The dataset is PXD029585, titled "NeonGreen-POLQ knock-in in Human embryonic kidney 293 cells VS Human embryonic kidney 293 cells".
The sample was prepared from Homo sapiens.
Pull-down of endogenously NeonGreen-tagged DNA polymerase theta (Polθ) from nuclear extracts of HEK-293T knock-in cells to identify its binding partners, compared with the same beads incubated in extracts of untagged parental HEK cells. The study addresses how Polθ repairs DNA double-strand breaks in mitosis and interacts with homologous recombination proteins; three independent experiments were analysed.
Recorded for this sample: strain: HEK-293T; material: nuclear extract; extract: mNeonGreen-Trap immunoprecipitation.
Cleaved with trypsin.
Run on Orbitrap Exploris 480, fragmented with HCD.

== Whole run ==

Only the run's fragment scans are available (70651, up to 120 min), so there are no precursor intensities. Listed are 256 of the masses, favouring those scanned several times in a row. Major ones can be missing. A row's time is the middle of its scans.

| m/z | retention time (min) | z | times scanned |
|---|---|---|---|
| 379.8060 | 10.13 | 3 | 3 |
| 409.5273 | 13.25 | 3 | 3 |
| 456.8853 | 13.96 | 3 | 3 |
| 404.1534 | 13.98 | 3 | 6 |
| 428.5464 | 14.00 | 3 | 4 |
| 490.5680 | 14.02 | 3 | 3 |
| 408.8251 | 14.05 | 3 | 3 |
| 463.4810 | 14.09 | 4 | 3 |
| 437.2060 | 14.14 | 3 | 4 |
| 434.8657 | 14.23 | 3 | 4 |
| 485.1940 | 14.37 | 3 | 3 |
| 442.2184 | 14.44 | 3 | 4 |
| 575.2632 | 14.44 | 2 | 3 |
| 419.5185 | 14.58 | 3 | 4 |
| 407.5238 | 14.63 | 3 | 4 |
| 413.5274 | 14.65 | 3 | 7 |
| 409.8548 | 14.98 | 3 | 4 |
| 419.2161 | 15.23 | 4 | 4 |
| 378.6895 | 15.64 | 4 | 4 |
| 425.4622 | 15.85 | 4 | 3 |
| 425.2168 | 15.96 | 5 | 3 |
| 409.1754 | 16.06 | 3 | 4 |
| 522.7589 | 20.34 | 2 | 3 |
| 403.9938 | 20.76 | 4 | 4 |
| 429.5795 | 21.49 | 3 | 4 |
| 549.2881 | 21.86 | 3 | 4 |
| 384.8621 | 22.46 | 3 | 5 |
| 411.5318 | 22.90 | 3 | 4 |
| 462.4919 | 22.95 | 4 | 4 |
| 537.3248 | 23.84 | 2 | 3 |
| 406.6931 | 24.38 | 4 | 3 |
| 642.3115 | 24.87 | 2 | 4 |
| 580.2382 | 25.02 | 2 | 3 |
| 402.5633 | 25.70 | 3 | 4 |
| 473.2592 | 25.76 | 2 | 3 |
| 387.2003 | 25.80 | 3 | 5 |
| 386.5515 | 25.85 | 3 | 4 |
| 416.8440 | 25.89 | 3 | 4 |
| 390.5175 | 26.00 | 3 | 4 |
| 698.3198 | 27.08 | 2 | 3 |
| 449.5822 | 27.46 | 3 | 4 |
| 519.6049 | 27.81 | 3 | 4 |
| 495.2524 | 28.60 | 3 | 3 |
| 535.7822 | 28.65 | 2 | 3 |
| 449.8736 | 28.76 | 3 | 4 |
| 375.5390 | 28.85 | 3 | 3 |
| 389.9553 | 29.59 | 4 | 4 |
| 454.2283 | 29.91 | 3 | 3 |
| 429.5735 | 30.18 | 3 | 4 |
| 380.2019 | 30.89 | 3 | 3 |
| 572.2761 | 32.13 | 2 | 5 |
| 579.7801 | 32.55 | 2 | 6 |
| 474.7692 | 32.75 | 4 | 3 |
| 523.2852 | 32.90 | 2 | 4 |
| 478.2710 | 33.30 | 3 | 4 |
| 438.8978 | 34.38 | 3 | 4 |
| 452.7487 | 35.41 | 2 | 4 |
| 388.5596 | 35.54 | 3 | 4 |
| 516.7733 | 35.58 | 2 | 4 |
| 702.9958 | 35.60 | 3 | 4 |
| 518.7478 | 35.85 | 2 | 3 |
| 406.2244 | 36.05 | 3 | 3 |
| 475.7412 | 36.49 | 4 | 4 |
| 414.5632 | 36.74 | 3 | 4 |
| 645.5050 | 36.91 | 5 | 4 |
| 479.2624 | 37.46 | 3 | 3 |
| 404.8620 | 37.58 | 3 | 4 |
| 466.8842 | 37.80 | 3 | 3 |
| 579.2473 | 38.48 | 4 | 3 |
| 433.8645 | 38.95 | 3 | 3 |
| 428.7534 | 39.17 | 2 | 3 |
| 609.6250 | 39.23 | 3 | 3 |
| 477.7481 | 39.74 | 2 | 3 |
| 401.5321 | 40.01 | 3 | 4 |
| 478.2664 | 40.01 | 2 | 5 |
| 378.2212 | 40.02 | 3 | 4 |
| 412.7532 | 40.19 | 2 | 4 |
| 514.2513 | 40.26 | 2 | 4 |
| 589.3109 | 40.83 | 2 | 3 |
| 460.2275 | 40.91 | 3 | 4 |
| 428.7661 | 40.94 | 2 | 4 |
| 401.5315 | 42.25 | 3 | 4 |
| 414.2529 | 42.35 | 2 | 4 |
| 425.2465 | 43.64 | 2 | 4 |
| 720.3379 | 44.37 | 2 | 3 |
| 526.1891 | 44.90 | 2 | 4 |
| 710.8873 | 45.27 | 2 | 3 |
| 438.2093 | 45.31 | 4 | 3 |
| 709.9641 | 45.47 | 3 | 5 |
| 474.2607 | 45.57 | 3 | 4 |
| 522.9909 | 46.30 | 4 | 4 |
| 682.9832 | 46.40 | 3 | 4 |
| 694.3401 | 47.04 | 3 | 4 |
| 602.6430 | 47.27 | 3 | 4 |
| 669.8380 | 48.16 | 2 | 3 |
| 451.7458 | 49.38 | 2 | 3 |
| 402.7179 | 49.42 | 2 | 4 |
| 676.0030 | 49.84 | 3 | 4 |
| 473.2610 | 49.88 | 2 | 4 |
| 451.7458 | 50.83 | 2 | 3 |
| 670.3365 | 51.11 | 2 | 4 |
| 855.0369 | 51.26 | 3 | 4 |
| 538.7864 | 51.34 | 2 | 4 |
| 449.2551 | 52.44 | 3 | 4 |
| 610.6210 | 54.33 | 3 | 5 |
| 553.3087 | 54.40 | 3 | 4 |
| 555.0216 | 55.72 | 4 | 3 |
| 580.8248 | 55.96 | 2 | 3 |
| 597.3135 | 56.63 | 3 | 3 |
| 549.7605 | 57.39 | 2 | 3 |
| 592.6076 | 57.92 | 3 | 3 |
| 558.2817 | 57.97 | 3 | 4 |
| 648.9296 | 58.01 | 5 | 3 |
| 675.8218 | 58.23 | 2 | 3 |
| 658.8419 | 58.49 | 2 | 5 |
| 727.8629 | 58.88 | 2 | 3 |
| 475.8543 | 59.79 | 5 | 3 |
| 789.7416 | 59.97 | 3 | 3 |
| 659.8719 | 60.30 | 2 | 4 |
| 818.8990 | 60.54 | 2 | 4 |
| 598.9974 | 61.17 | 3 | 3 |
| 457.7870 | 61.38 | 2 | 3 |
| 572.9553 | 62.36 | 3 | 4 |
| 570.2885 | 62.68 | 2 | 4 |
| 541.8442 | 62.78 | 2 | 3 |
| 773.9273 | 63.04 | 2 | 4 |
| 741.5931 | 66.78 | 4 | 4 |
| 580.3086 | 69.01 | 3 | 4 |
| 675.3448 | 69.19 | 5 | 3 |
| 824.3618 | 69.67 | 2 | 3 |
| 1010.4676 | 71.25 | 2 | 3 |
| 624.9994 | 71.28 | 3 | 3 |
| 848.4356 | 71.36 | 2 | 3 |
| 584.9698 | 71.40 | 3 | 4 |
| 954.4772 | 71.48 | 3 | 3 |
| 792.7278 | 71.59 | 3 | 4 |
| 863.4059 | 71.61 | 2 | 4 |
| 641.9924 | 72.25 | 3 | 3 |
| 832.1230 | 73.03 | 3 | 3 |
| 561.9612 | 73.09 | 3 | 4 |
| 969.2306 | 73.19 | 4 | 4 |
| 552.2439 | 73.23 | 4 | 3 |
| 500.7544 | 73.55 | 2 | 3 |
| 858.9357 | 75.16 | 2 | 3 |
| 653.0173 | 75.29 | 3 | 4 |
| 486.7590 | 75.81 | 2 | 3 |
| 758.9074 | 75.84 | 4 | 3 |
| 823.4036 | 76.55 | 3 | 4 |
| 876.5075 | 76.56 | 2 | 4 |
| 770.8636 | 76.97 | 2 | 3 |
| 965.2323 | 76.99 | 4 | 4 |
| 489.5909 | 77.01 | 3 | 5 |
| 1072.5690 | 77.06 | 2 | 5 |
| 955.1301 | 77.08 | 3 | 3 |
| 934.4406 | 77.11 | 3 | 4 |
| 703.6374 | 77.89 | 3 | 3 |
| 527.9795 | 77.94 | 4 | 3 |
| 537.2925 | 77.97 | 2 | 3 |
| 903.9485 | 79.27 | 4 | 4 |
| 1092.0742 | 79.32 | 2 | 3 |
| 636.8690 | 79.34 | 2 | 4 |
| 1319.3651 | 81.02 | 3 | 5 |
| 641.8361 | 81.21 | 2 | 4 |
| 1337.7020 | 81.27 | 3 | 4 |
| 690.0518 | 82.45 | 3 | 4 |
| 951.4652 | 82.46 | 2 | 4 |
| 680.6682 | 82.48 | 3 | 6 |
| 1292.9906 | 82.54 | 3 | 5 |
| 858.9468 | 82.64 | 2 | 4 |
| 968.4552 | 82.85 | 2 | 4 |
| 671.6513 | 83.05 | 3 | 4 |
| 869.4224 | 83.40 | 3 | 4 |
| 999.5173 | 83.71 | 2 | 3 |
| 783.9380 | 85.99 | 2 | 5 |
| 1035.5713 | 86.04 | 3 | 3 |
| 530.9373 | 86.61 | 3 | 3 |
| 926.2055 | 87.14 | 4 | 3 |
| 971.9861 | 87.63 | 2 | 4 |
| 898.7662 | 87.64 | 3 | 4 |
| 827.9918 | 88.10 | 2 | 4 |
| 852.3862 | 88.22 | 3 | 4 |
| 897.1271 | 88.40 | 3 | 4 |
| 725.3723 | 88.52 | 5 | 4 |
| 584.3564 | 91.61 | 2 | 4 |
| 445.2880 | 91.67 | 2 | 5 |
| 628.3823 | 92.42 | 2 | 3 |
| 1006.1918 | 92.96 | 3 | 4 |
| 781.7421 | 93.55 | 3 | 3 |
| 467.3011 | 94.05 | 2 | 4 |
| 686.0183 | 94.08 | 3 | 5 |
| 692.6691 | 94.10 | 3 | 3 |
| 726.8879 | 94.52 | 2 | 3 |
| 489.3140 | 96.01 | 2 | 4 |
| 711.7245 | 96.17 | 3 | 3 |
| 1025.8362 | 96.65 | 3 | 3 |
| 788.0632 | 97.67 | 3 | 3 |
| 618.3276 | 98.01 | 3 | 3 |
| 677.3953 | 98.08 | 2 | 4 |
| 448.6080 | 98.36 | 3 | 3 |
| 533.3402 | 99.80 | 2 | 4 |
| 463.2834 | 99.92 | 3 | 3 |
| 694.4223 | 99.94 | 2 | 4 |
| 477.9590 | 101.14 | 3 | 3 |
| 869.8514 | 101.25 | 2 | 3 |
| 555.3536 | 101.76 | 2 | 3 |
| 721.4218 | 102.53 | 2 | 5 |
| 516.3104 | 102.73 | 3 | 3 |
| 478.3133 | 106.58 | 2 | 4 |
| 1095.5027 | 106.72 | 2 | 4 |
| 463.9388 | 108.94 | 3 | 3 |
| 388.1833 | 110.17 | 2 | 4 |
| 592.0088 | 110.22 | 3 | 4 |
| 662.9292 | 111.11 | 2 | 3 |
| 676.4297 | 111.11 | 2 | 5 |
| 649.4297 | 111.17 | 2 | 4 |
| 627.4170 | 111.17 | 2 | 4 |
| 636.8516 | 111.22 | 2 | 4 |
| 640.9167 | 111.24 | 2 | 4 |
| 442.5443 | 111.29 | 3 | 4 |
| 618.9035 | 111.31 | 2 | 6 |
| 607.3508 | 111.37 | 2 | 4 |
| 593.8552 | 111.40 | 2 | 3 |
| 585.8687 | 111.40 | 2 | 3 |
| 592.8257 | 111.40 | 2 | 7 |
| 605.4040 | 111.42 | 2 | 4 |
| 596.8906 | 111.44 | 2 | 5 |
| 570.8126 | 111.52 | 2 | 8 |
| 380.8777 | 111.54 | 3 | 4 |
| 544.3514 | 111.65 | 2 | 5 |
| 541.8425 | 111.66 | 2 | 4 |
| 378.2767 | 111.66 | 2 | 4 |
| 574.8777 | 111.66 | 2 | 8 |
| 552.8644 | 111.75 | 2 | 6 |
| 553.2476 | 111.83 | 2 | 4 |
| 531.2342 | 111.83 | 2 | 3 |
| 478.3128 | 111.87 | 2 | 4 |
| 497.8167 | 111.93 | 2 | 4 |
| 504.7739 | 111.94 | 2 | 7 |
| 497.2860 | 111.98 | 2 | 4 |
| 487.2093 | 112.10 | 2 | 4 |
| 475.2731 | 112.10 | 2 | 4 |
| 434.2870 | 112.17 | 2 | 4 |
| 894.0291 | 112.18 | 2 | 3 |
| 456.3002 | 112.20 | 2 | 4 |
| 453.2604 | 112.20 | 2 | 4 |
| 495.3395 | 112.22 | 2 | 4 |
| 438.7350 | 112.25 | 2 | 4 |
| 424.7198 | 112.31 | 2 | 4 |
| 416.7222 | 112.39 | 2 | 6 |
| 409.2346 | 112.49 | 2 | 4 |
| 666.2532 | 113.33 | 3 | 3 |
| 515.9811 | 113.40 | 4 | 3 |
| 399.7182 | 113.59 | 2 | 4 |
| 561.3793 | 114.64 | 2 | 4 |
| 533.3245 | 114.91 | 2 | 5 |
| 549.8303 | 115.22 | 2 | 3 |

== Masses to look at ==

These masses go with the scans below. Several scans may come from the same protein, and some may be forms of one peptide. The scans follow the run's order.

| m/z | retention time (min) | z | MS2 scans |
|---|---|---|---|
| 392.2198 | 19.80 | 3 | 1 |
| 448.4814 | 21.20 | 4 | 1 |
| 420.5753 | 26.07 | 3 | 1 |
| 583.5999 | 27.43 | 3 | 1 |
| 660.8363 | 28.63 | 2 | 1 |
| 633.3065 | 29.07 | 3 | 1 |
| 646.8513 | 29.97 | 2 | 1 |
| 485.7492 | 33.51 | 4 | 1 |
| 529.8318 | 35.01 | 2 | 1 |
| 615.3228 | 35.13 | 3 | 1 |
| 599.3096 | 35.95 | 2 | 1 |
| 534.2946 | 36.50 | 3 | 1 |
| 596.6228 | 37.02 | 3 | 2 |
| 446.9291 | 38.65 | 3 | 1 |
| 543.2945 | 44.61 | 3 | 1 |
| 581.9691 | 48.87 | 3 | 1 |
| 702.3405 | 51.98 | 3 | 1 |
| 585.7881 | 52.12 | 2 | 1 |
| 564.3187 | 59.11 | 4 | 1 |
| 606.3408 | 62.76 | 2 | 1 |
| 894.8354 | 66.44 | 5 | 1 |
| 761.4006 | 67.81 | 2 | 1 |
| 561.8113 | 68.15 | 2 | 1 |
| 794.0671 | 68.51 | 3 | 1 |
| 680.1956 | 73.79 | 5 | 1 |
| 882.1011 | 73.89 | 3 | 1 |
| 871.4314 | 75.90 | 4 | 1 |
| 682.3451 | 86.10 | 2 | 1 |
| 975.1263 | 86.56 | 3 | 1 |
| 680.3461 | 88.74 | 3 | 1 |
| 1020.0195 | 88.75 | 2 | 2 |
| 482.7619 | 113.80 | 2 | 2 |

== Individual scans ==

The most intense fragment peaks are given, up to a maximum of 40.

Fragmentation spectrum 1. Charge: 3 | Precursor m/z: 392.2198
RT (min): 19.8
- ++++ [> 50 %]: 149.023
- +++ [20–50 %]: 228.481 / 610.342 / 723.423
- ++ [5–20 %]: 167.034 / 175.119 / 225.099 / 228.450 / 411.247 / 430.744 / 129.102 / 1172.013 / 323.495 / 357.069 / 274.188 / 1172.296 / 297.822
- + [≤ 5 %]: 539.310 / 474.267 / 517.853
Rank 1: LNSHLAQHVR
Conf.: 99%
Source protein: Zinc finger and SCAN domain-containing protein 26 (ZSCAN26, Q16670)
Labelled peaks: {"610.342": "y5", "723.423": "y6", "175.119": "y1", "411.247": "y3", "430.744": "y7^2+", "274.188": "y2", "539.310": "y4", "474.267": "y8^2+"}

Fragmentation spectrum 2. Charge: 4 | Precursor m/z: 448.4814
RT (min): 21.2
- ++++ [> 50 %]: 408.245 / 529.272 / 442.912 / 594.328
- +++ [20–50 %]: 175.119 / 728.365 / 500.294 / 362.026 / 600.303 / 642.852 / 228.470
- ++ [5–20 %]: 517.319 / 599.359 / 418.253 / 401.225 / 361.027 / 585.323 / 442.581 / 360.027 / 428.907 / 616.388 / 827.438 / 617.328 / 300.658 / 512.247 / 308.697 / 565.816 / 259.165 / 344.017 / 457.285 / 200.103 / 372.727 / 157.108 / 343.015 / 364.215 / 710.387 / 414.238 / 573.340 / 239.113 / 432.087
Rank 1: HTPQSPFTNHAAAAGRK
Conf.: 90%
Source protein: Mitochondrial nucleoid-associated protein 1 (MTNAP1, Q9BSJ5)
Labelled peaks: {"728.365": "y14^2+", "827.438": "y16^2+", "573.340": "y6", "239.113": "b2"}

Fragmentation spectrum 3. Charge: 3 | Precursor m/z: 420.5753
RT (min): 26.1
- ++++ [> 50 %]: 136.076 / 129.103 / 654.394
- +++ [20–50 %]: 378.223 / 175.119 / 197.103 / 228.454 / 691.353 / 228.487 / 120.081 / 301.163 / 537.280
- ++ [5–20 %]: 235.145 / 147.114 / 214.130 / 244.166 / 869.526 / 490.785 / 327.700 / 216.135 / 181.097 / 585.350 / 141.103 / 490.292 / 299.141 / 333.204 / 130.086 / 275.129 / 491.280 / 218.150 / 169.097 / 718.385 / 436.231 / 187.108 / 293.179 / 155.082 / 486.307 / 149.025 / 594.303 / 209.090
Rank 1: VYQSKPATLPR
Conf.: 90%
Source protein: Mitochondrial nucleoid-associated protein 1 (MTNAP1, Q9BSJ5)
Labelled peaks: {"136.076": "Y immonium", "654.394": "y6", "175.119": "y1", "235.145": "a2", "869.526": "y8", "490.785": "y9-NH3^2+", "327.700": "y6^2+", "490.292": "y9-H2O^2+", "486.307": "y4"}

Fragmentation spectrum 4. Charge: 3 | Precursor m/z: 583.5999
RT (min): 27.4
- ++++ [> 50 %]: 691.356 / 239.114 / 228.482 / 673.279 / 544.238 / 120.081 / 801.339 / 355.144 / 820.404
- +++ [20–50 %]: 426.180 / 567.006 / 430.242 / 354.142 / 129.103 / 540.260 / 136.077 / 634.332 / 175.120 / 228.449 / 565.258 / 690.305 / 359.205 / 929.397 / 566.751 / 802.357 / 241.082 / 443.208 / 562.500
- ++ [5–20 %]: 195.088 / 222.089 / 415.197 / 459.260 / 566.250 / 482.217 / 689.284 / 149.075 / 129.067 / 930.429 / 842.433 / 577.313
Rank 1: REEEEQQEGGFASPR
Conf.: 99%
Source protein: E3 ubiquitin-protein ligase UHRF1 (UHRF1, Q96T88)
Labelled peaks: {"691.356": "y7", "673.279": "b5", "544.238": "b4", "120.081": "F immonium", "801.339": "b6", "820.404": "y8", "430.242": "y4", "634.332": "y6", "175.120": "y1", "359.205": "y3", "929.397": "b7", "415.197": "b3", "577.313": "y5"}

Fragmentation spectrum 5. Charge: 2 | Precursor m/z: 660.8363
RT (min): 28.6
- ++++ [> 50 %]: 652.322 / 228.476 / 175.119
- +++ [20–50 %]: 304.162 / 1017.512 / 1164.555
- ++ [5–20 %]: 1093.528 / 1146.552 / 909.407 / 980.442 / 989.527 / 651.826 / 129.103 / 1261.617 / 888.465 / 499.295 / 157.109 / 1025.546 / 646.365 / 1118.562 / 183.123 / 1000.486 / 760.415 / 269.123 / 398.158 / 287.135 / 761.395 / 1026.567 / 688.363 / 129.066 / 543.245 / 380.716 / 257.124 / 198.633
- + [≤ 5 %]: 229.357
Rank 1: RALASFNQEER
Conf.: 99%
Source protein: NF-kappa-B-activating protein (NKAP, Q8N5F7) (or a close relative)
Labelled peaks: {"652.322": "precursor-NH3^2+", "175.119": "y1", "304.162": "y2", "1017.512": "b9", "1164.555": "y10", "1093.528": "y9", "1146.552": "b10", "909.407": "y7", "980.442": "y8", "651.826": "precursor-H2O^2+", "888.465": "b8", "499.295": "b5", "157.109": "y1-H2O", "646.365": "b6", "1118.562": "a10", "1000.486": "b9-NH3", "760.415": "b7", "287.135": "y2-NH3", "543.245": "y4-H2O"}

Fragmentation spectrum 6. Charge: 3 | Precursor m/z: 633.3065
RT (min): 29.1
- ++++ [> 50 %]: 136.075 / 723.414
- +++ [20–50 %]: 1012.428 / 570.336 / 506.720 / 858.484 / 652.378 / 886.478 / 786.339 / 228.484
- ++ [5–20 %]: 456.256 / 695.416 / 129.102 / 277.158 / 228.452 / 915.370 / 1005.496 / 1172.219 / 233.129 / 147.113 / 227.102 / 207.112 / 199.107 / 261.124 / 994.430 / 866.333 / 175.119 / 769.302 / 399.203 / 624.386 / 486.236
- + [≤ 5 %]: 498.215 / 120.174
Rank 1: RVEAPVAYPEGENSHDK
Conf.: 99%
Source protein: MORC family CW-type zinc finger protein 4 (MORC4, Q8TE76)
Labelled peaks: {"136.075": "Y immonium", "723.414": "b7", "1012.428": "y9", "506.720": "y9^2+", "858.484": "a8", "652.378": "b6", "886.478": "b8", "786.339": "y7", "456.256": "b4", "695.416": "a7", "129.102": "y1-H2O", "277.158": "b5^2+", "915.370": "y8", "233.129": "YP-CO internal", "147.113": "y1", "227.102": "PE internal", "199.107": "PE-CO internal", "261.124": "YP internal", "994.430": "y9-H2O", "769.302": "y7-NH3", "399.203": "y3", "624.386": "a6", "486.236": "y4"}

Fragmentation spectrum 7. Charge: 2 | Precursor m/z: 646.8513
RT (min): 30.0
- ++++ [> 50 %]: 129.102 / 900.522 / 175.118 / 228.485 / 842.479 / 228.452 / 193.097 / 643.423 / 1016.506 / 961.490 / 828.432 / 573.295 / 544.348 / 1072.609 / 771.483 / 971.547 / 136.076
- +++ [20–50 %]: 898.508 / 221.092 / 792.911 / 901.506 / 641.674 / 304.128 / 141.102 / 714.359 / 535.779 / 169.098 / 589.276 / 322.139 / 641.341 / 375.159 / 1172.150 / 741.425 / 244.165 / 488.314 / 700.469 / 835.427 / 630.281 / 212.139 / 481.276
Rank 1: GYTAEQVAAVKR
Conf.: 99%
Source protein: DnaJ homolog subfamily B member 12 (DNAJB12, Q9NXW2)
Labelled peaks: {"900.522": "y8", "175.118": "y1", "193.097": "a2", "643.423": "y6", "544.348": "y5", "1072.609": "y10", "771.483": "y7", "971.547": "y9", "136.076": "Y immonium", "221.092": "b2", "304.128": "b3-H2O", "322.139": "b3"}

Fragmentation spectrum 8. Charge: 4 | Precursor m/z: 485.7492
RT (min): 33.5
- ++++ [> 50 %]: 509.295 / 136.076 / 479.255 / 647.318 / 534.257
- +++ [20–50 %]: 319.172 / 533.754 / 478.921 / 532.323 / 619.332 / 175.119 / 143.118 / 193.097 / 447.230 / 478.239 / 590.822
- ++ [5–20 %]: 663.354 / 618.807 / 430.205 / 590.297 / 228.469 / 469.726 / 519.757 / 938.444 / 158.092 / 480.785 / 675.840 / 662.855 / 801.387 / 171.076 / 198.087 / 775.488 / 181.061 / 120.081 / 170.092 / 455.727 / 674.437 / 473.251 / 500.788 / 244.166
Rank 1: SGDRNGLTHQLGGLSQGSR
Conf.: 99%
Source protein: NF-kappa-B-activating protein (NKAP, Q8N5F7)
Labelled peaks: {"647.318": "b13^2+", "534.257": "y5", "319.172": "y3", "533.754": "b10^2+", "175.119": "y1", "447.230": "y4", "618.807": "b12^2+", "430.205": "y4-NH3", "590.297": "b11^2+", "469.726": "b9^2+", "938.444": "b9", "158.092": "y1-NH3", "801.387": "b8"}

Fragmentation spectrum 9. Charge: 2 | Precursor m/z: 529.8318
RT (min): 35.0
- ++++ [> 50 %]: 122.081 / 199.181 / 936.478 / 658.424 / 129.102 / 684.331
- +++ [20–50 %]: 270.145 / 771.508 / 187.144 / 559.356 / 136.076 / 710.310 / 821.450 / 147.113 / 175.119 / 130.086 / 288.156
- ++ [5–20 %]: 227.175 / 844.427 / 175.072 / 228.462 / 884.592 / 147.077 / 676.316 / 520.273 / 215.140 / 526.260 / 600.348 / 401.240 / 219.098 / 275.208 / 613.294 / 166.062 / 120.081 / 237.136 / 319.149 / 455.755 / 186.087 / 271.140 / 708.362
Rank 1: SSLLVGNLKK
Conf.: 99%
Source protein: Polyhomeotic-like protein 2 (PHC2, Q8IXK0)
Labelled peaks: {"658.424": "y6", "129.102": "y1-H2O", "270.145": "b3-H2O", "771.508": "y7", "559.356": "y5", "147.113": "y1", "130.086": "y1-NH3", "288.156": "b3", "175.072": "b2", "884.592": "y8", "147.077": "a2", "401.240": "b4", "275.208": "y2", "271.140": "VGN internal"}

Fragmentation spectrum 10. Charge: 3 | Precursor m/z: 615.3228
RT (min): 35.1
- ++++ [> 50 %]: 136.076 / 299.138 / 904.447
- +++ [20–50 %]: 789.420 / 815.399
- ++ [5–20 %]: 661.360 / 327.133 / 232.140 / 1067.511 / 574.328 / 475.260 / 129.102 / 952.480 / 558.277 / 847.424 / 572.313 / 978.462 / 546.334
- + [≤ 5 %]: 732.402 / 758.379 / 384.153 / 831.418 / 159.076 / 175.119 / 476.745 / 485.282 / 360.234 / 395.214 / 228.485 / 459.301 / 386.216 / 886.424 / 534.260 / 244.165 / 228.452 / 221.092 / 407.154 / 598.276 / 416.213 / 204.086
Rank 1: ISDVHFSVKPSASASSPK
Conf.: 60%
Other possibilities: something unlisted, 40%
Source protein: Chromobox protein homolog 6 (CBX6, O95503), if the peptide is right
Labelled peaks: {"129.102": "y1-H2O", "831.418": "y9", "534.260": "b5-H2O", "244.165": "y2", "416.213": "y9^2+"}

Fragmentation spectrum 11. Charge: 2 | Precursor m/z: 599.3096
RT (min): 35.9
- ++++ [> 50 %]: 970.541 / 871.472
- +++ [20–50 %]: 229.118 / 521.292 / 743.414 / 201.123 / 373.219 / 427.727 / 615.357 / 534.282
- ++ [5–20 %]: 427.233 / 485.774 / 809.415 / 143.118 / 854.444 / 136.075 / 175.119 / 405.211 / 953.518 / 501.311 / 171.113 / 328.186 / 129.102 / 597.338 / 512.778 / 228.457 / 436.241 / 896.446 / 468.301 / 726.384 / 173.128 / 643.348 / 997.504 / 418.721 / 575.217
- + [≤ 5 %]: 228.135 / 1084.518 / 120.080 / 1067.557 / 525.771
Rank 1: LSTSPDEPVPR
Conf.: 99%
Source protein: Long-chain fatty acid transport protein 6 (SLC27A6, Q9Y2P4)
Labelled peaks: {"201.123": "b2", "809.415": "y7", "175.119": "y1", "405.211": "y7^2+", "597.338": "y5", "896.446": "y8", "173.128": "a2", "1084.518": "y10"}

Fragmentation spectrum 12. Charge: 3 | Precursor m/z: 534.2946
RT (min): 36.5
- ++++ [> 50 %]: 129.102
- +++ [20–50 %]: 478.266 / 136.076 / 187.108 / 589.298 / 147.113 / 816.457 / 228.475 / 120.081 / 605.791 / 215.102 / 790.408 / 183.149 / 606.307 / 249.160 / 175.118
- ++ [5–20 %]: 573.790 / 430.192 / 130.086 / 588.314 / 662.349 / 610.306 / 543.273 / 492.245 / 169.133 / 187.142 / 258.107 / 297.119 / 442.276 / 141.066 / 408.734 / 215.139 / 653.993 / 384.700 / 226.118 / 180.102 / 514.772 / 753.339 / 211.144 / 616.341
Rank 1: ADKDIKNPIQPSFK
Conf.: 90%
Source protein: Mitochondrial nucleoid-associated protein 1 (MTNAP1, Q9BSJ5)
Labelled peaks: {"129.102": "y1-H2O", "478.266": "y4", "589.298": "y5-NH3", "147.113": "y1", "816.457": "y7", "120.081": "F immonium", "430.192": "b4", "130.086": "y1-NH3", "588.314": "y5-H2O", "543.273": "b5", "408.734": "y7^2+", "384.700": "b7-NH3^2+"}

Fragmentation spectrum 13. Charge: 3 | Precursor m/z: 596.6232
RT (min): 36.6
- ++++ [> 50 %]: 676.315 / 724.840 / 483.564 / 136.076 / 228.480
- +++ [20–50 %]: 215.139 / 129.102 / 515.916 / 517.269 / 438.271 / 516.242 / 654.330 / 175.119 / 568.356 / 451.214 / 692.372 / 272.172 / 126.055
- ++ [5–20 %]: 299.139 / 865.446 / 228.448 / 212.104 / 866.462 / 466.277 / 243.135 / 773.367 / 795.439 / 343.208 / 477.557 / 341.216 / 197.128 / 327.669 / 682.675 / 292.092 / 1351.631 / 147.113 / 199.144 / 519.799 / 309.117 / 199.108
Rank 1: ELPPPEDDQLHSSAPR
Conf.: 99%
Source protein: Exonuclease 3'-5' domain-containing protein 2 (EXD2, Q9NVH0)
Labelled peaks: {"676.315": "y12^2+", "724.840": "y13^2+", "483.564": "y13^3+", "215.139": "a2", "515.916": "y14^3+", "517.269": "y5", "654.330": "y6", "175.119": "y1", "272.172": "y2", "243.135": "b2", "773.367": "y14^2+", "343.208": "y3", "327.669": "y6^2+", "1351.631": "y12"}

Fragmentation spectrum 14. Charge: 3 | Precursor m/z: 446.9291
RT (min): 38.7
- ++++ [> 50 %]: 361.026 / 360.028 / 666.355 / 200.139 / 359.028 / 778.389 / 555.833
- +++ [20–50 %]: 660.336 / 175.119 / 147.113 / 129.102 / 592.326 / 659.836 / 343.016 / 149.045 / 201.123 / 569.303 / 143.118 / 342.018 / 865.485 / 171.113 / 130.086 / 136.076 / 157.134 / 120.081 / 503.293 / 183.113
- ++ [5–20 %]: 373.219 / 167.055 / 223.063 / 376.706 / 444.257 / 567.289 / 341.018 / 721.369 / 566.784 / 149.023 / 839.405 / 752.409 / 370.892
Rank 1: IDPQRQELLVK
Conf.: 60%
Other possibilities: something unlisted, 40%
Source protein: Mitochondrial nucleoid-associated protein 1 (MTNAP1, Q9BSJ5), if the peptide is right
Labelled peaks: {"555.833": "y9^2+", "147.113": "y1", "129.102": "y1-H2O", "592.326": "b5-H2O", "201.123": "a2", "130.086": "y1-NH3", "721.369": "b6-NH3", "370.892": "y9^3+"}

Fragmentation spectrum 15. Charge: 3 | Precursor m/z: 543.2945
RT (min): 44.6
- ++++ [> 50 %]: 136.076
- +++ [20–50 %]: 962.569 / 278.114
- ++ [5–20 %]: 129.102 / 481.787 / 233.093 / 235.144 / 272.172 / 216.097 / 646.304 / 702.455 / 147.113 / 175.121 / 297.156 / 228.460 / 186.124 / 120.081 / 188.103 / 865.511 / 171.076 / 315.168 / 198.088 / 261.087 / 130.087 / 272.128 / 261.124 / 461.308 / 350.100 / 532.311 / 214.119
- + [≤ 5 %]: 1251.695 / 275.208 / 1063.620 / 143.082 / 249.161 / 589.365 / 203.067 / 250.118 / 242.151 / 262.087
Rank 1: YNVSTTPYLQSVKK
Conf.: 99%
Source protein: Cytoskeleton-associated protein 2 (CKAP2, Q8WWK9)
Labelled peaks: {"136.076": "Y immonium", "962.569": "y8", "278.114": "b2", "129.102": "y1-H2O", "481.787": "y8^2+", "216.097": "QS internal", "702.455": "y6", "147.113": "y1", "297.156": "QSV-H2O internal", "186.124": "NV-CO internal", "188.103": "QS-CO internal", "865.511": "y7", "315.168": "QSV internal", "198.088": "QS-H2O internal", "261.087": "b2-NH3", "130.087": "y1-NH3", "261.124": "PY internal", "461.308": "y4", "532.311": "y9^2+", "214.119": "NV internal", "1251.695": "y11", "275.208": "y2", "1063.620": "y9", "589.365": "y5", "250.118": "a2", "242.151": "LQ internal"}

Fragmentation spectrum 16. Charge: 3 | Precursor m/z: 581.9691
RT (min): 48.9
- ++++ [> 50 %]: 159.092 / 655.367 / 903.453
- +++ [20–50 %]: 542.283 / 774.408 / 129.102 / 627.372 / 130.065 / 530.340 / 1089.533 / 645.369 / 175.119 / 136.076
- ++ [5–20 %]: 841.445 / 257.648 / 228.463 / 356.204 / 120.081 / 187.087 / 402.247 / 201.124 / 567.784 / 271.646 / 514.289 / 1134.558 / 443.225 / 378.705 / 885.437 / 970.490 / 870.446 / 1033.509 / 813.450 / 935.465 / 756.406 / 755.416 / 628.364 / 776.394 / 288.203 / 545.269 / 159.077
Rank 1: RQAWLWEEDKNLR
Conf.: 99%
Source protein: Telomeric repeat-binding factor 1 (TERF1, P54274)
Labelled peaks: {"159.092": "W immonium", "655.367": "b5", "903.453": "y7", "542.283": "b4", "774.408": "y6", "627.372": "a5", "530.340": "y4", "1089.533": "y8", "645.369": "y5", "175.119": "y1", "841.445": "b6", "356.204": "b3", "402.247": "y3", "271.646": "b4^2+", "514.289": "a4", "443.225": "y7-H2O^2+", "378.705": "y6-H2O^2+", "885.437": "y7-H2O", "970.490": "b7", "813.450": "a6", "756.406": "y6-H2O", "776.394": "b12-H2O^2+", "288.203": "y2", "545.269": "y8^2+"}

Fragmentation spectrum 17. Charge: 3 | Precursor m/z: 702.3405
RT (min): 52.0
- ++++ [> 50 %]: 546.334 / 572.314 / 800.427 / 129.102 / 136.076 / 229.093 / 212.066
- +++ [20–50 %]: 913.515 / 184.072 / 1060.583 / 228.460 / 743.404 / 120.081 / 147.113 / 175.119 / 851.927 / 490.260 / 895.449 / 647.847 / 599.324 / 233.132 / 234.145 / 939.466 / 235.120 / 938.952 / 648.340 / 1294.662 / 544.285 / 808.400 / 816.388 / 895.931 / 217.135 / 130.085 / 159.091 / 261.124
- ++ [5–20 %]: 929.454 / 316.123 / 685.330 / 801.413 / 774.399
Rank 1: NNSSSSFSPHFLGPGVGGAASK
Conf.: 99%
Source protein: 3'-5' RNA nuclease TATDN2 (TATDN2, Q93075)
Labelled peaks: {"572.314": "y7-NH3", "800.427": "y10", "129.102": "y1-H2O", "229.093": "b2", "212.066": "b2-NH3", "913.515": "y11", "1060.583": "y12", "743.404": "y9", "120.081": "F immonium", "147.113": "y1", "851.927": "y18^2+", "490.260": "y6", "895.449": "y19^2+", "647.847": "y14^2+", "599.324": "y13^2+", "234.145": "y2", "235.120": "PH internal", "938.952": "y20^2+", "808.400": "y17^2+", "130.085": "y1-NH3", "316.123": "b3"}

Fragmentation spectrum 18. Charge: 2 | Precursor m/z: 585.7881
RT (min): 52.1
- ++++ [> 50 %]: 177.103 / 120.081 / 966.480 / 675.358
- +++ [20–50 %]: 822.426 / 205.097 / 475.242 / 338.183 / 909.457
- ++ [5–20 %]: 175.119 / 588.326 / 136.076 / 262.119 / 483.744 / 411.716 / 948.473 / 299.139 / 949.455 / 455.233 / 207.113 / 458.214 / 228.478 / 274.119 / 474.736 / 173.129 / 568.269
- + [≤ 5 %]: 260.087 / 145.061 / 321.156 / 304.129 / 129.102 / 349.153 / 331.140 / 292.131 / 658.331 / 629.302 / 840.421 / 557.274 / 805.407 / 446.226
Rank 1: unassigned

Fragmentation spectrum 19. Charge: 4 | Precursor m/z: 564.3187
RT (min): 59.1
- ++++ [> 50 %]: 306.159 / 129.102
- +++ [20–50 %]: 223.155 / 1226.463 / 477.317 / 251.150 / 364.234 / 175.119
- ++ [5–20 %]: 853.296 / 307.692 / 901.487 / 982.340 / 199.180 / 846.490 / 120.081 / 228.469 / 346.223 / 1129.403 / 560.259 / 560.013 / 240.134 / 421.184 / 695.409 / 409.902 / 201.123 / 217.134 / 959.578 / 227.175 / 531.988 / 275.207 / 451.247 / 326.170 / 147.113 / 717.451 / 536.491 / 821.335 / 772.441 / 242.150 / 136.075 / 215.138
Rank 1: LQKPVEIAEDATLEETLVKK
Conf.: 90%
Source protein: PIN2/TERF1-interacting telomerase inhibitor 1 (PINX1, Q96BK5)
Labelled peaks: {"129.102": "y1-H2O", "846.490": "y7", "695.409": "b6", "959.578": "y8", "275.207": "y2", "147.113": "y1", "717.451": "y6", "242.150": "b2"}

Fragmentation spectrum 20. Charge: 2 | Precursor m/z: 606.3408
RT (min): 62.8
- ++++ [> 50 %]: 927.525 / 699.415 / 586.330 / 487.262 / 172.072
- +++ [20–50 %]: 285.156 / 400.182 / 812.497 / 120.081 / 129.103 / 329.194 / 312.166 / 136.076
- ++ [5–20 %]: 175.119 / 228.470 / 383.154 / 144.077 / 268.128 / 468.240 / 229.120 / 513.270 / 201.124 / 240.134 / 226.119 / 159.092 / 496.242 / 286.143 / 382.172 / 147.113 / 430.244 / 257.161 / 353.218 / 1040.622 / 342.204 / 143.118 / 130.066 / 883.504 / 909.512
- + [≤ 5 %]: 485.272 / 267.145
Rank 1: NGIDILVGTPGR
Conf.: 99%
Source protein: Nucleolar RNA helicase 2 (DDX21, Q9NR30) (or a close relative)
Labelled peaks: {"927.525": "y9", "699.415": "y7", "586.330": "y6", "487.262": "y5", "172.072": "b2", "285.156": "b3", "400.182": "b4", "812.497": "y8", "329.194": "y3", "312.166": "y3-NH3", "175.119": "y1", "383.154": "b4-NH3", "144.077": "a2", "268.128": "b3-NH3", "229.120": "ID internal", "513.270": "b5", "201.124": "ID-CO internal", "496.242": "b5-NH3", "382.172": "b4-H2O", "430.244": "y4", "257.161": "a3", "1040.622": "y10", "342.204": "IDI internal", "909.512": "y9-H2O", "485.272": "a5", "267.145": "b3-H2O"}

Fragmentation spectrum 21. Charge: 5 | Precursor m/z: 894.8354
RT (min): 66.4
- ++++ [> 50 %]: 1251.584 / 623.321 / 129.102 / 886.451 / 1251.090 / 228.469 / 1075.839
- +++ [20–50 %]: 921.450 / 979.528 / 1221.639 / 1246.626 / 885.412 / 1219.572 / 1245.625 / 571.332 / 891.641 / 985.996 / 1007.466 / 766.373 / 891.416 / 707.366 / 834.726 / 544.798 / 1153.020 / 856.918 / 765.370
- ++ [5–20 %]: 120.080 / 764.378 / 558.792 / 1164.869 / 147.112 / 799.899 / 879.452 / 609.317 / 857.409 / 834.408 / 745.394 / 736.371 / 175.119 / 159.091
Rank 1: RPPNSVVTQHEPAGQNEKPVGSFWTTMAEEDEQRLFTEK
Conf.: 90%
Source protein: Cytoskeleton-associated protein 2 (CKAP2, Q8WWK9)
Labelled peaks: {"1251.584": "y21^2+ 13C", "623.321": "b11^2+", "129.102": "y1-H2O", "1251.090": "y21^2+", "1075.839": "y28^3+", "921.450": "b17^2+", "979.528": "b9", "1246.626": "b11 13C", "1245.625": "b11", "1007.466": "y16^2+", "891.416": "precursor-NH3^5+", "707.366": "b13^2+", "1153.020": "y19^2+", "856.918": "b16^2+", "120.080": "F immonium", "558.792": "b10^2+", "147.112": "y1", "799.899": "b15^2+", "834.408": "y21^3+", "159.091": "W immonium"}

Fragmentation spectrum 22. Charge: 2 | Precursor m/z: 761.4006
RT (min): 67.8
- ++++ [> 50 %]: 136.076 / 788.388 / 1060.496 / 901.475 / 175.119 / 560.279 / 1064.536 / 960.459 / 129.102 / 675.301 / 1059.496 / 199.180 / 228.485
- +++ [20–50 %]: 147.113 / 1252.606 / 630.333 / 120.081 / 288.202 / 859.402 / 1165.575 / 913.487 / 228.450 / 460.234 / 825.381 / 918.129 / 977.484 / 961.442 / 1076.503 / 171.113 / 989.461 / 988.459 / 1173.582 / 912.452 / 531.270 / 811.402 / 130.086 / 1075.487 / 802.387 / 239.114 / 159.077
Rank 1: unknown

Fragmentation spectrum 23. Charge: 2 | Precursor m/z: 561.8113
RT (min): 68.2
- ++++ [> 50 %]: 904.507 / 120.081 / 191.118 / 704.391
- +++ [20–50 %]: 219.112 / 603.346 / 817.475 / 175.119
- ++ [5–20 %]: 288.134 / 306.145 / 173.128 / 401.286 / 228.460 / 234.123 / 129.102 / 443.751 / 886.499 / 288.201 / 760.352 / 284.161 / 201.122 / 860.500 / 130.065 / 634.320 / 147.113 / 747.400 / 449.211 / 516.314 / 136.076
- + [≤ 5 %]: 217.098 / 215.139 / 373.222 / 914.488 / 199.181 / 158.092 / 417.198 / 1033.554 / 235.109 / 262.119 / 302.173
Rank 1: AFSLTSDLIR
Conf.: 99%
Source protein: Zinc finger and SCAN domain-containing protein 26 (ZSCAN26, Q16670)
Labelled peaks: {"904.507": "y8", "120.081": "F immonium", "191.118": "a2", "704.391": "y6", "219.112": "b2", "603.346": "y5", "817.475": "y7", "175.119": "y1", "288.134": "b3-H2O", "306.145": "b3", "173.128": "SL-CO internal", "401.286": "y3", "443.751": "y8-H2O^2+", "886.499": "y8-H2O", "288.201": "y2", "201.122": "SL internal", "516.314": "y4", "217.098": "FS-H2O internal", "215.139": "LT internal", "158.092": "y1-NH3", "417.198": "LTSD internal", "1033.554": "y9-H2O", "235.109": "FS internal", "302.173": "y5^2+"}

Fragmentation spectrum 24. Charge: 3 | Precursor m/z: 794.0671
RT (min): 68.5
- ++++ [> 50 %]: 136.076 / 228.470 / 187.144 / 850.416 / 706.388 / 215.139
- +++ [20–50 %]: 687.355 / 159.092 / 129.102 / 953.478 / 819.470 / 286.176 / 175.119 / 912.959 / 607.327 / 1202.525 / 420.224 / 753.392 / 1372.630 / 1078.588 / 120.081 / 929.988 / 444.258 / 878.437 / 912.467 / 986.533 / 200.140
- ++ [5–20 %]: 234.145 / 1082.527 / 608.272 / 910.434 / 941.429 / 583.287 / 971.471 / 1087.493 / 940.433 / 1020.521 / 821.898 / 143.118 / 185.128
Rank 1: VQHELVIYSTQEAEGLYWSK
Conf.: 90%
Source protein: MORC family CW-type zinc finger protein 4 (MORC4, Q8TE76)
Labelled peaks: {"136.076": "Y immonium", "706.388": "b6", "159.092": "W immonium", "129.102": "y1-H2O", "953.478": "y8", "819.470": "b7", "607.327": "b5", "420.224": "y3", "753.392": "y6", "878.437": "y15-H2O^2+", "200.140": "a2", "234.145": "y2", "1082.527": "y9", "583.287": "y4"}
Likely co-fragmented peptide: YDTVLKDEEPGDGLYGWTAPR/3 at m/z 794.71, with y1 175.119, y4 444.258, y6 687.355, y7 850.416, y9 1020.521

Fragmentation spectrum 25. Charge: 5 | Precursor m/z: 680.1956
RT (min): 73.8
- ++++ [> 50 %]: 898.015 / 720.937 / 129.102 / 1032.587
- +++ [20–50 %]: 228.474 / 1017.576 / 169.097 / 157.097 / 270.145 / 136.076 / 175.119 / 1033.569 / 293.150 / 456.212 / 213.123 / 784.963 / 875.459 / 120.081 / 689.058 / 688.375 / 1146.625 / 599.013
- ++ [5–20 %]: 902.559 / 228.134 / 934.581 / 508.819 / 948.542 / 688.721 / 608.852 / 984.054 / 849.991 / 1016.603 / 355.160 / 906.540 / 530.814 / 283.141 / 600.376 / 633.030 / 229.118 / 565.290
Rank 1: GVAGALRPLVQATVPATPEQPVLDLKRPFLSR
Conf.: 90%
Source protein: Cytochrome b-c1 complex subunit Rieske, mitochondrial (UQCRFS1, P47985) (or a close relative)
Labelled peaks: {"898.015": "y15^2+", "720.937": "y12^2+", "129.102": "a2", "1032.587": "y18^2+", "169.097": "PA internal", "157.097": "b2", "270.145": "PAT internal", "175.119": "y1", "784.963": "y13^2+", "120.081": "F immonium", "689.058": "y18^3+ 13C", "599.013": "y15^3+", "228.134": "b3", "934.581": "b10", "508.819": "y8^2+", "948.542": "y16^2+", "688.721": "y18^3+", "608.852": "b13-H2O^2+", "984.054": "y17^2+", "849.991": "precursor^4+", "355.160": "PEQ internal", "229.118": "LD internal"}

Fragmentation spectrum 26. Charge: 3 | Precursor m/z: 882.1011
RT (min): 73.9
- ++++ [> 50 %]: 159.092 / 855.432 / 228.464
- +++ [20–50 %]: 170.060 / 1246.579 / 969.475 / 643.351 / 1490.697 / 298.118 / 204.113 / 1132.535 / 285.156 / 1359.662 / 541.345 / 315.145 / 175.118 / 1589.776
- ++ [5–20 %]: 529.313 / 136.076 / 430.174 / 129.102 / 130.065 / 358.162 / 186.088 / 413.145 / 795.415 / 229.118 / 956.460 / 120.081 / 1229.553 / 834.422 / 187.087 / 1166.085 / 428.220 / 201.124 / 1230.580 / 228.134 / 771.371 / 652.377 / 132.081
Rank 1: WQDLEVGQVVMLNYNPDNPKER
Conf.: 99%
Source protein: E3 ubiquitin-protein ligase UHRF1 (UHRF1, Q96T88)
Labelled peaks: {"159.092": "W immonium", "855.432": "y7", "1246.579": "y10", "969.475": "y8", "643.351": "y5", "1490.697": "y12", "298.118": "b2-NH3", "1132.535": "y9", "285.156": "VGQ internal", "1359.662": "y11", "315.145": "b2", "175.118": "y1", "1589.776": "y13", "529.313": "y4", "136.076": "Y immonium", "430.174": "b3", "358.162": "DLE internal", "186.088": "GQ internal", "413.145": "b3-NH3", "229.118": "DL internal", "956.460": "b8", "1229.553": "y10-NH3", "428.220": "y7^2+", "201.124": "DL-CO internal", "228.134": "QV internal", "771.371": "b6"}

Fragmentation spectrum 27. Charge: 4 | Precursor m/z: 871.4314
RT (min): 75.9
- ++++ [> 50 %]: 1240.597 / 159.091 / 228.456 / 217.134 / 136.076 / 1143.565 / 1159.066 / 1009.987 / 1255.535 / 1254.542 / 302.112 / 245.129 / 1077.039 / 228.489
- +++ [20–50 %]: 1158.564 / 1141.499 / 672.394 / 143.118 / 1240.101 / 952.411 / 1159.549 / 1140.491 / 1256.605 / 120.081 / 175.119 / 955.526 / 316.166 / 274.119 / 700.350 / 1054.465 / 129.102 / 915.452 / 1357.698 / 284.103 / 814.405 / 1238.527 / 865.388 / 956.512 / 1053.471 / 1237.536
Rank 1: GIPFASASSSVYYGSYSRPYGSDKPWPSLLDK
Conf.: 60%
Other possibilities: something unlisted, 40%
Source protein: NF-kappa-B-activating protein (NKAP, Q8N5F7), if the peptide is right
Labelled peaks: {"1240.597": "y21^2+ 13C", "159.091": "W immonium", "136.076": "Y immonium", "1159.066": "y20^2+ 13C", "1077.039": "y19^2+", "1158.564": "y20^2+", "672.394": "y6", "143.118": "a2", "1240.101": "y21^2+", "120.081": "F immonium", "955.526": "y8", "316.166": "PFA internal", "129.102": "y1-H2O"}

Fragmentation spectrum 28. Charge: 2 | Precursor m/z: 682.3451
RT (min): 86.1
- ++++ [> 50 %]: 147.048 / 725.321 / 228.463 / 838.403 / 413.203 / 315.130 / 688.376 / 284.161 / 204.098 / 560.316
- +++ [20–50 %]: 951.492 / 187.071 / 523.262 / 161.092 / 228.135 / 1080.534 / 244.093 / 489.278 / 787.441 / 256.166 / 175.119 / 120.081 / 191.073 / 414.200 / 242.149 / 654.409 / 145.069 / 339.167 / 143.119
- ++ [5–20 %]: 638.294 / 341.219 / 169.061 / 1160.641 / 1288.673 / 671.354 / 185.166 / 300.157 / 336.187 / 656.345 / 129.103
Rank 1: (ac)-AGLELLSDQGYR
Conf.: 99%
Source protein: Exosome complex component RRP41 (EXOSC4, Q9NPD3)
Labelled peaks: {"725.321": "y6", "838.403": "y7", "413.203": "b4", "284.161": "b3", "951.492": "y8", "523.262": "y4", "1080.534": "y9", "256.166": "a3", "175.119": "y1", "638.294": "y5", "300.157": "GLE internal"}

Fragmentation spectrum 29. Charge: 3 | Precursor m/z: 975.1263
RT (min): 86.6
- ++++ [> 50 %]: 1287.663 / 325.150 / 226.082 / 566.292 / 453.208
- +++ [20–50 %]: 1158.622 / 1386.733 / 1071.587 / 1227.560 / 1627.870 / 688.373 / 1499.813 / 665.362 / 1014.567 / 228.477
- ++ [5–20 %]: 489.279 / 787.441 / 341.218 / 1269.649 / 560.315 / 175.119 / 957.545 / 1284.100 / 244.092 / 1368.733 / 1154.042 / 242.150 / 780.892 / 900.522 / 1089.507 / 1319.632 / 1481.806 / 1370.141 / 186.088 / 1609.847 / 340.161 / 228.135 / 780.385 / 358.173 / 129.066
Rank 1: GQTAIFEEMIEDEEGLVDDRAPTTTR
Conf.: 60%
Other possibilities: something unlisted, 40%
Source protein: E3 ubiquitin-protein ligase SHPRH (SHPRH, Q149N8), if the peptide is right
Labelled peaks: {"566.292": "y10^2+", "175.119": "y1", "780.892": "y14^2+ 13C", "186.088": "b2", "340.161": "b4-H2O", "780.385": "y14^2+", "358.173": "b4"}

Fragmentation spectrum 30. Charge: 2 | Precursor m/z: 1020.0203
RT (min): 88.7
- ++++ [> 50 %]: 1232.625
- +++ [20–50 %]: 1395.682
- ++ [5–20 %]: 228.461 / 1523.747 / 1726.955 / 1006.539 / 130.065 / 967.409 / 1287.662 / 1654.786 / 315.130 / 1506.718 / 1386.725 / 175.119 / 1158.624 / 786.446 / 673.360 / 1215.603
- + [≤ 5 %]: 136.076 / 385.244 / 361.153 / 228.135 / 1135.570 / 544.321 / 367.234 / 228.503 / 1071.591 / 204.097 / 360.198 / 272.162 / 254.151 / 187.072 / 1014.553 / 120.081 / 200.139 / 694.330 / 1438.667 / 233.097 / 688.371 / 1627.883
Rank 1: LGLTMQYPEGYLEALANR
Conf.: 98%
Source protein: E3 ubiquitin-protein ligase UHRF1 (UHRF1, Q96T88)
Labelled peaks: {"1232.625": "y11", "1395.682": "y12", "1523.747": "y13", "1006.539": "y9", "1654.786": "y14", "1506.718": "y13-NH3", "175.119": "y1", "786.446": "y7", "673.360": "y6", "1215.603": "y11-NH3", "136.076": "Y immonium", "385.244": "b4", "361.153": "TMQ internal", "1135.570": "y10", "544.321": "y5", "367.234": "b4-H2O", "360.198": "y3", "272.162": "GLT internal", "254.151": "GLT-H2O internal", "187.072": "EG internal", "233.097": "TM internal"}

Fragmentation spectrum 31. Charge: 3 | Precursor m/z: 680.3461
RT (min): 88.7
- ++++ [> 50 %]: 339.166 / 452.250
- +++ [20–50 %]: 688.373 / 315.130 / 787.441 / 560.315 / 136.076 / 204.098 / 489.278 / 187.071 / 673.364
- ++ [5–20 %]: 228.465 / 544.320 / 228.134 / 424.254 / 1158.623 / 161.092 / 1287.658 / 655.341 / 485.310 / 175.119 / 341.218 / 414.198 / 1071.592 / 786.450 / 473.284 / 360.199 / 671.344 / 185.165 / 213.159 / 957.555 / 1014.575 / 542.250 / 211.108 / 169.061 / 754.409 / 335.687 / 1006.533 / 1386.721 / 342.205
Same neutral mass as scan 30, at another charge and at about the same time. Recurring here: that scan's y1, y3, y5, y6, y7 and y9.
Rank 1: LGLTMQYPEGYLEALANR
Conf.: 90%
Source protein: E3 ubiquitin-protein ligase UHRF1 (UHRF1, Q96T88)
Labelled peaks: {"136.076": "Y immonium", "673.364": "y6", "544.320": "y5", "175.119": "y1", "786.450": "y7", "473.284": "y4", "360.199": "y3", "1006.533": "y9"}

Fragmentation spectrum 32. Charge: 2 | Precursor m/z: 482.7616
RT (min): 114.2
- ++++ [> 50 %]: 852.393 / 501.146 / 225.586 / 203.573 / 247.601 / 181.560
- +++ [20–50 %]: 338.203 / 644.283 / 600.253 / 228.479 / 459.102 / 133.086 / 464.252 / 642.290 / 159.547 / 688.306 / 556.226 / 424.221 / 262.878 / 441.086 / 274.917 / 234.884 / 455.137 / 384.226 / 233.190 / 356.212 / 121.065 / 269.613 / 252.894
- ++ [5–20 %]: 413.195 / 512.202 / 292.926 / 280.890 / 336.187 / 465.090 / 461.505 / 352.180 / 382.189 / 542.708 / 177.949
Rank 1: no peptide assigned

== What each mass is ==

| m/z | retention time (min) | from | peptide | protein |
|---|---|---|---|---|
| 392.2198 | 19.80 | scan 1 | LNSHLAQHVR | ZSCAN26 |
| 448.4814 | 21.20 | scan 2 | HTPQSPFTNHAAAAGRK | MTNAP1 |
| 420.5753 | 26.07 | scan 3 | VYQSKPATLPR | MTNAP1 |
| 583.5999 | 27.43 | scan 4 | REEEEQQEGGFASPR | UHRF1 |
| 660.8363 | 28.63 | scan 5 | RALASFNQEER | NKAP (or a close relative) |
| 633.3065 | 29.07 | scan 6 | RVEAPVAYPEGENSHDK | MORC4 |
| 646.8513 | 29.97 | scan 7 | GYTAEQVAAVKR | DNAJB12 |
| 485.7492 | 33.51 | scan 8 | SGDRNGLTHQLGGLSQGSR | NKAP |
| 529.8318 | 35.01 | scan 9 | SSLLVGNLKK | PHC2 |
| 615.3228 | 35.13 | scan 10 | ISDVHFSVKPSASASSPK (uncertain) | CBX6, if the peptide is right |
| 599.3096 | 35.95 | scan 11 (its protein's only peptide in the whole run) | LSTSPDEPVPR | SLC27A6 (rests on one peptide) |
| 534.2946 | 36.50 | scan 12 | ADKDIKNPIQPSFK | MTNAP1 |
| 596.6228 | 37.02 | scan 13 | ELPPPEDDQLHSSAPR | EXD2 |
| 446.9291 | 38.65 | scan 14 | IDPQRQELLVK (uncertain) | MTNAP1, if the peptide is right |
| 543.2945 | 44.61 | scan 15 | YNVSTTPYLQSVKK | CKAP2 |
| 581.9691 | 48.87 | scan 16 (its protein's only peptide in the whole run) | RQAWLWEEDKNLR | TERF1 (rests on one peptide) |
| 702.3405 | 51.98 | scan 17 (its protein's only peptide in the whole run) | NNSSSSFSPHFLGPGVGGAASK | TATDN2 (rests on one peptide) |
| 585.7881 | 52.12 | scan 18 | not assigned | - |
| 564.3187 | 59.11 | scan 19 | LQKPVEIAEDATLEETLVKK | PINX1 |
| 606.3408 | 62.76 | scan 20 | NGIDILVGTPGR | DDX21 (or a close relative) |
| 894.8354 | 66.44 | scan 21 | RPPNSVVTQHEPAGQNEKPVGSFWTTMAEEDEQRLFTEK | CKAP2 |
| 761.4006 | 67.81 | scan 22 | not assigned | - |
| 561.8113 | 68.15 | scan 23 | AFSLTSDLIR | ZSCAN26 |
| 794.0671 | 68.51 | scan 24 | VQHELVIYSTQEAEGLYWSK | MORC4 |
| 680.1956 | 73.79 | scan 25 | GVAGALRPLVQATVPATPEQPVLDLKRPFLSR | UQCRFS1 (or a close relative) |
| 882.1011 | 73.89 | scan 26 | WQDLEVGQVVMLNYNPDNPKER | UHRF1 |
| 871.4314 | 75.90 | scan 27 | GIPFASASSSVYYGSYSRPYGSDKPWPSLLDK (uncertain) | NKAP, if the peptide is right |
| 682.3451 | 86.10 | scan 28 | (ac)-AGLELLSDQGYR | EXOSC4 |
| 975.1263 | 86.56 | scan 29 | GQTAIFEEMIEDEEGLVDDRAPTTTR (uncertain) | SHPRH, if the peptide is right |
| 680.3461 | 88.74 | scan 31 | LGLTMQYPEGYLEALANR | UHRF1 |
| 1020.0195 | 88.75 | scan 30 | LGLTMQYPEGYLEALANR | UHRF1 |
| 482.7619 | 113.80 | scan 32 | not assigned | - |

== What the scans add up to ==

- Scans 1 and 23: 2 peptides of Zinc finger and SCAN domain-containing protein 26 (ZSCAN26, Q16670). These scans cover residues 402-411 and 433-442 of its 478 residues.
- Scans 2, 3 and 12: 3 peptides of Mitochondrial nucleoid-associated protein 1 (MTNAP1, Q9BSJ5). These scans cover residues 41-51, 108-121 and 438-454 of its 609 residues. Scan 14 may belong here too.
- Scans 4, 26, 30 and 31: 3 peptides of E3 ubiquitin-protein ligase UHRF1 (UHRF1, Q96T88). These scans cover residues 214-235, 601-618 and 627-641 of its 793 residues.
- Scans 5 and 8: 2 peptides of NF-kappa-B-activating protein (NKAP, Q8N5F7). These scans cover residues 50-68 and 380-390 of its 415 residues. 1 of the peptides could also come from a close relative. Scan 27 may belong here too.
- Scans 6 and 24: 2 peptides of MORC family CW-type zinc finger protein 4 (MORC4, Q8TE76). These scans cover residues 598-614 and 810-829 of its 937 residues.
- Scans 15 and 21: 2 peptides of Cytoskeleton-associated protein 2 (CKAP2, Q8WWK9). These scans cover residues 384-422 and 592-605 of its 683 residues.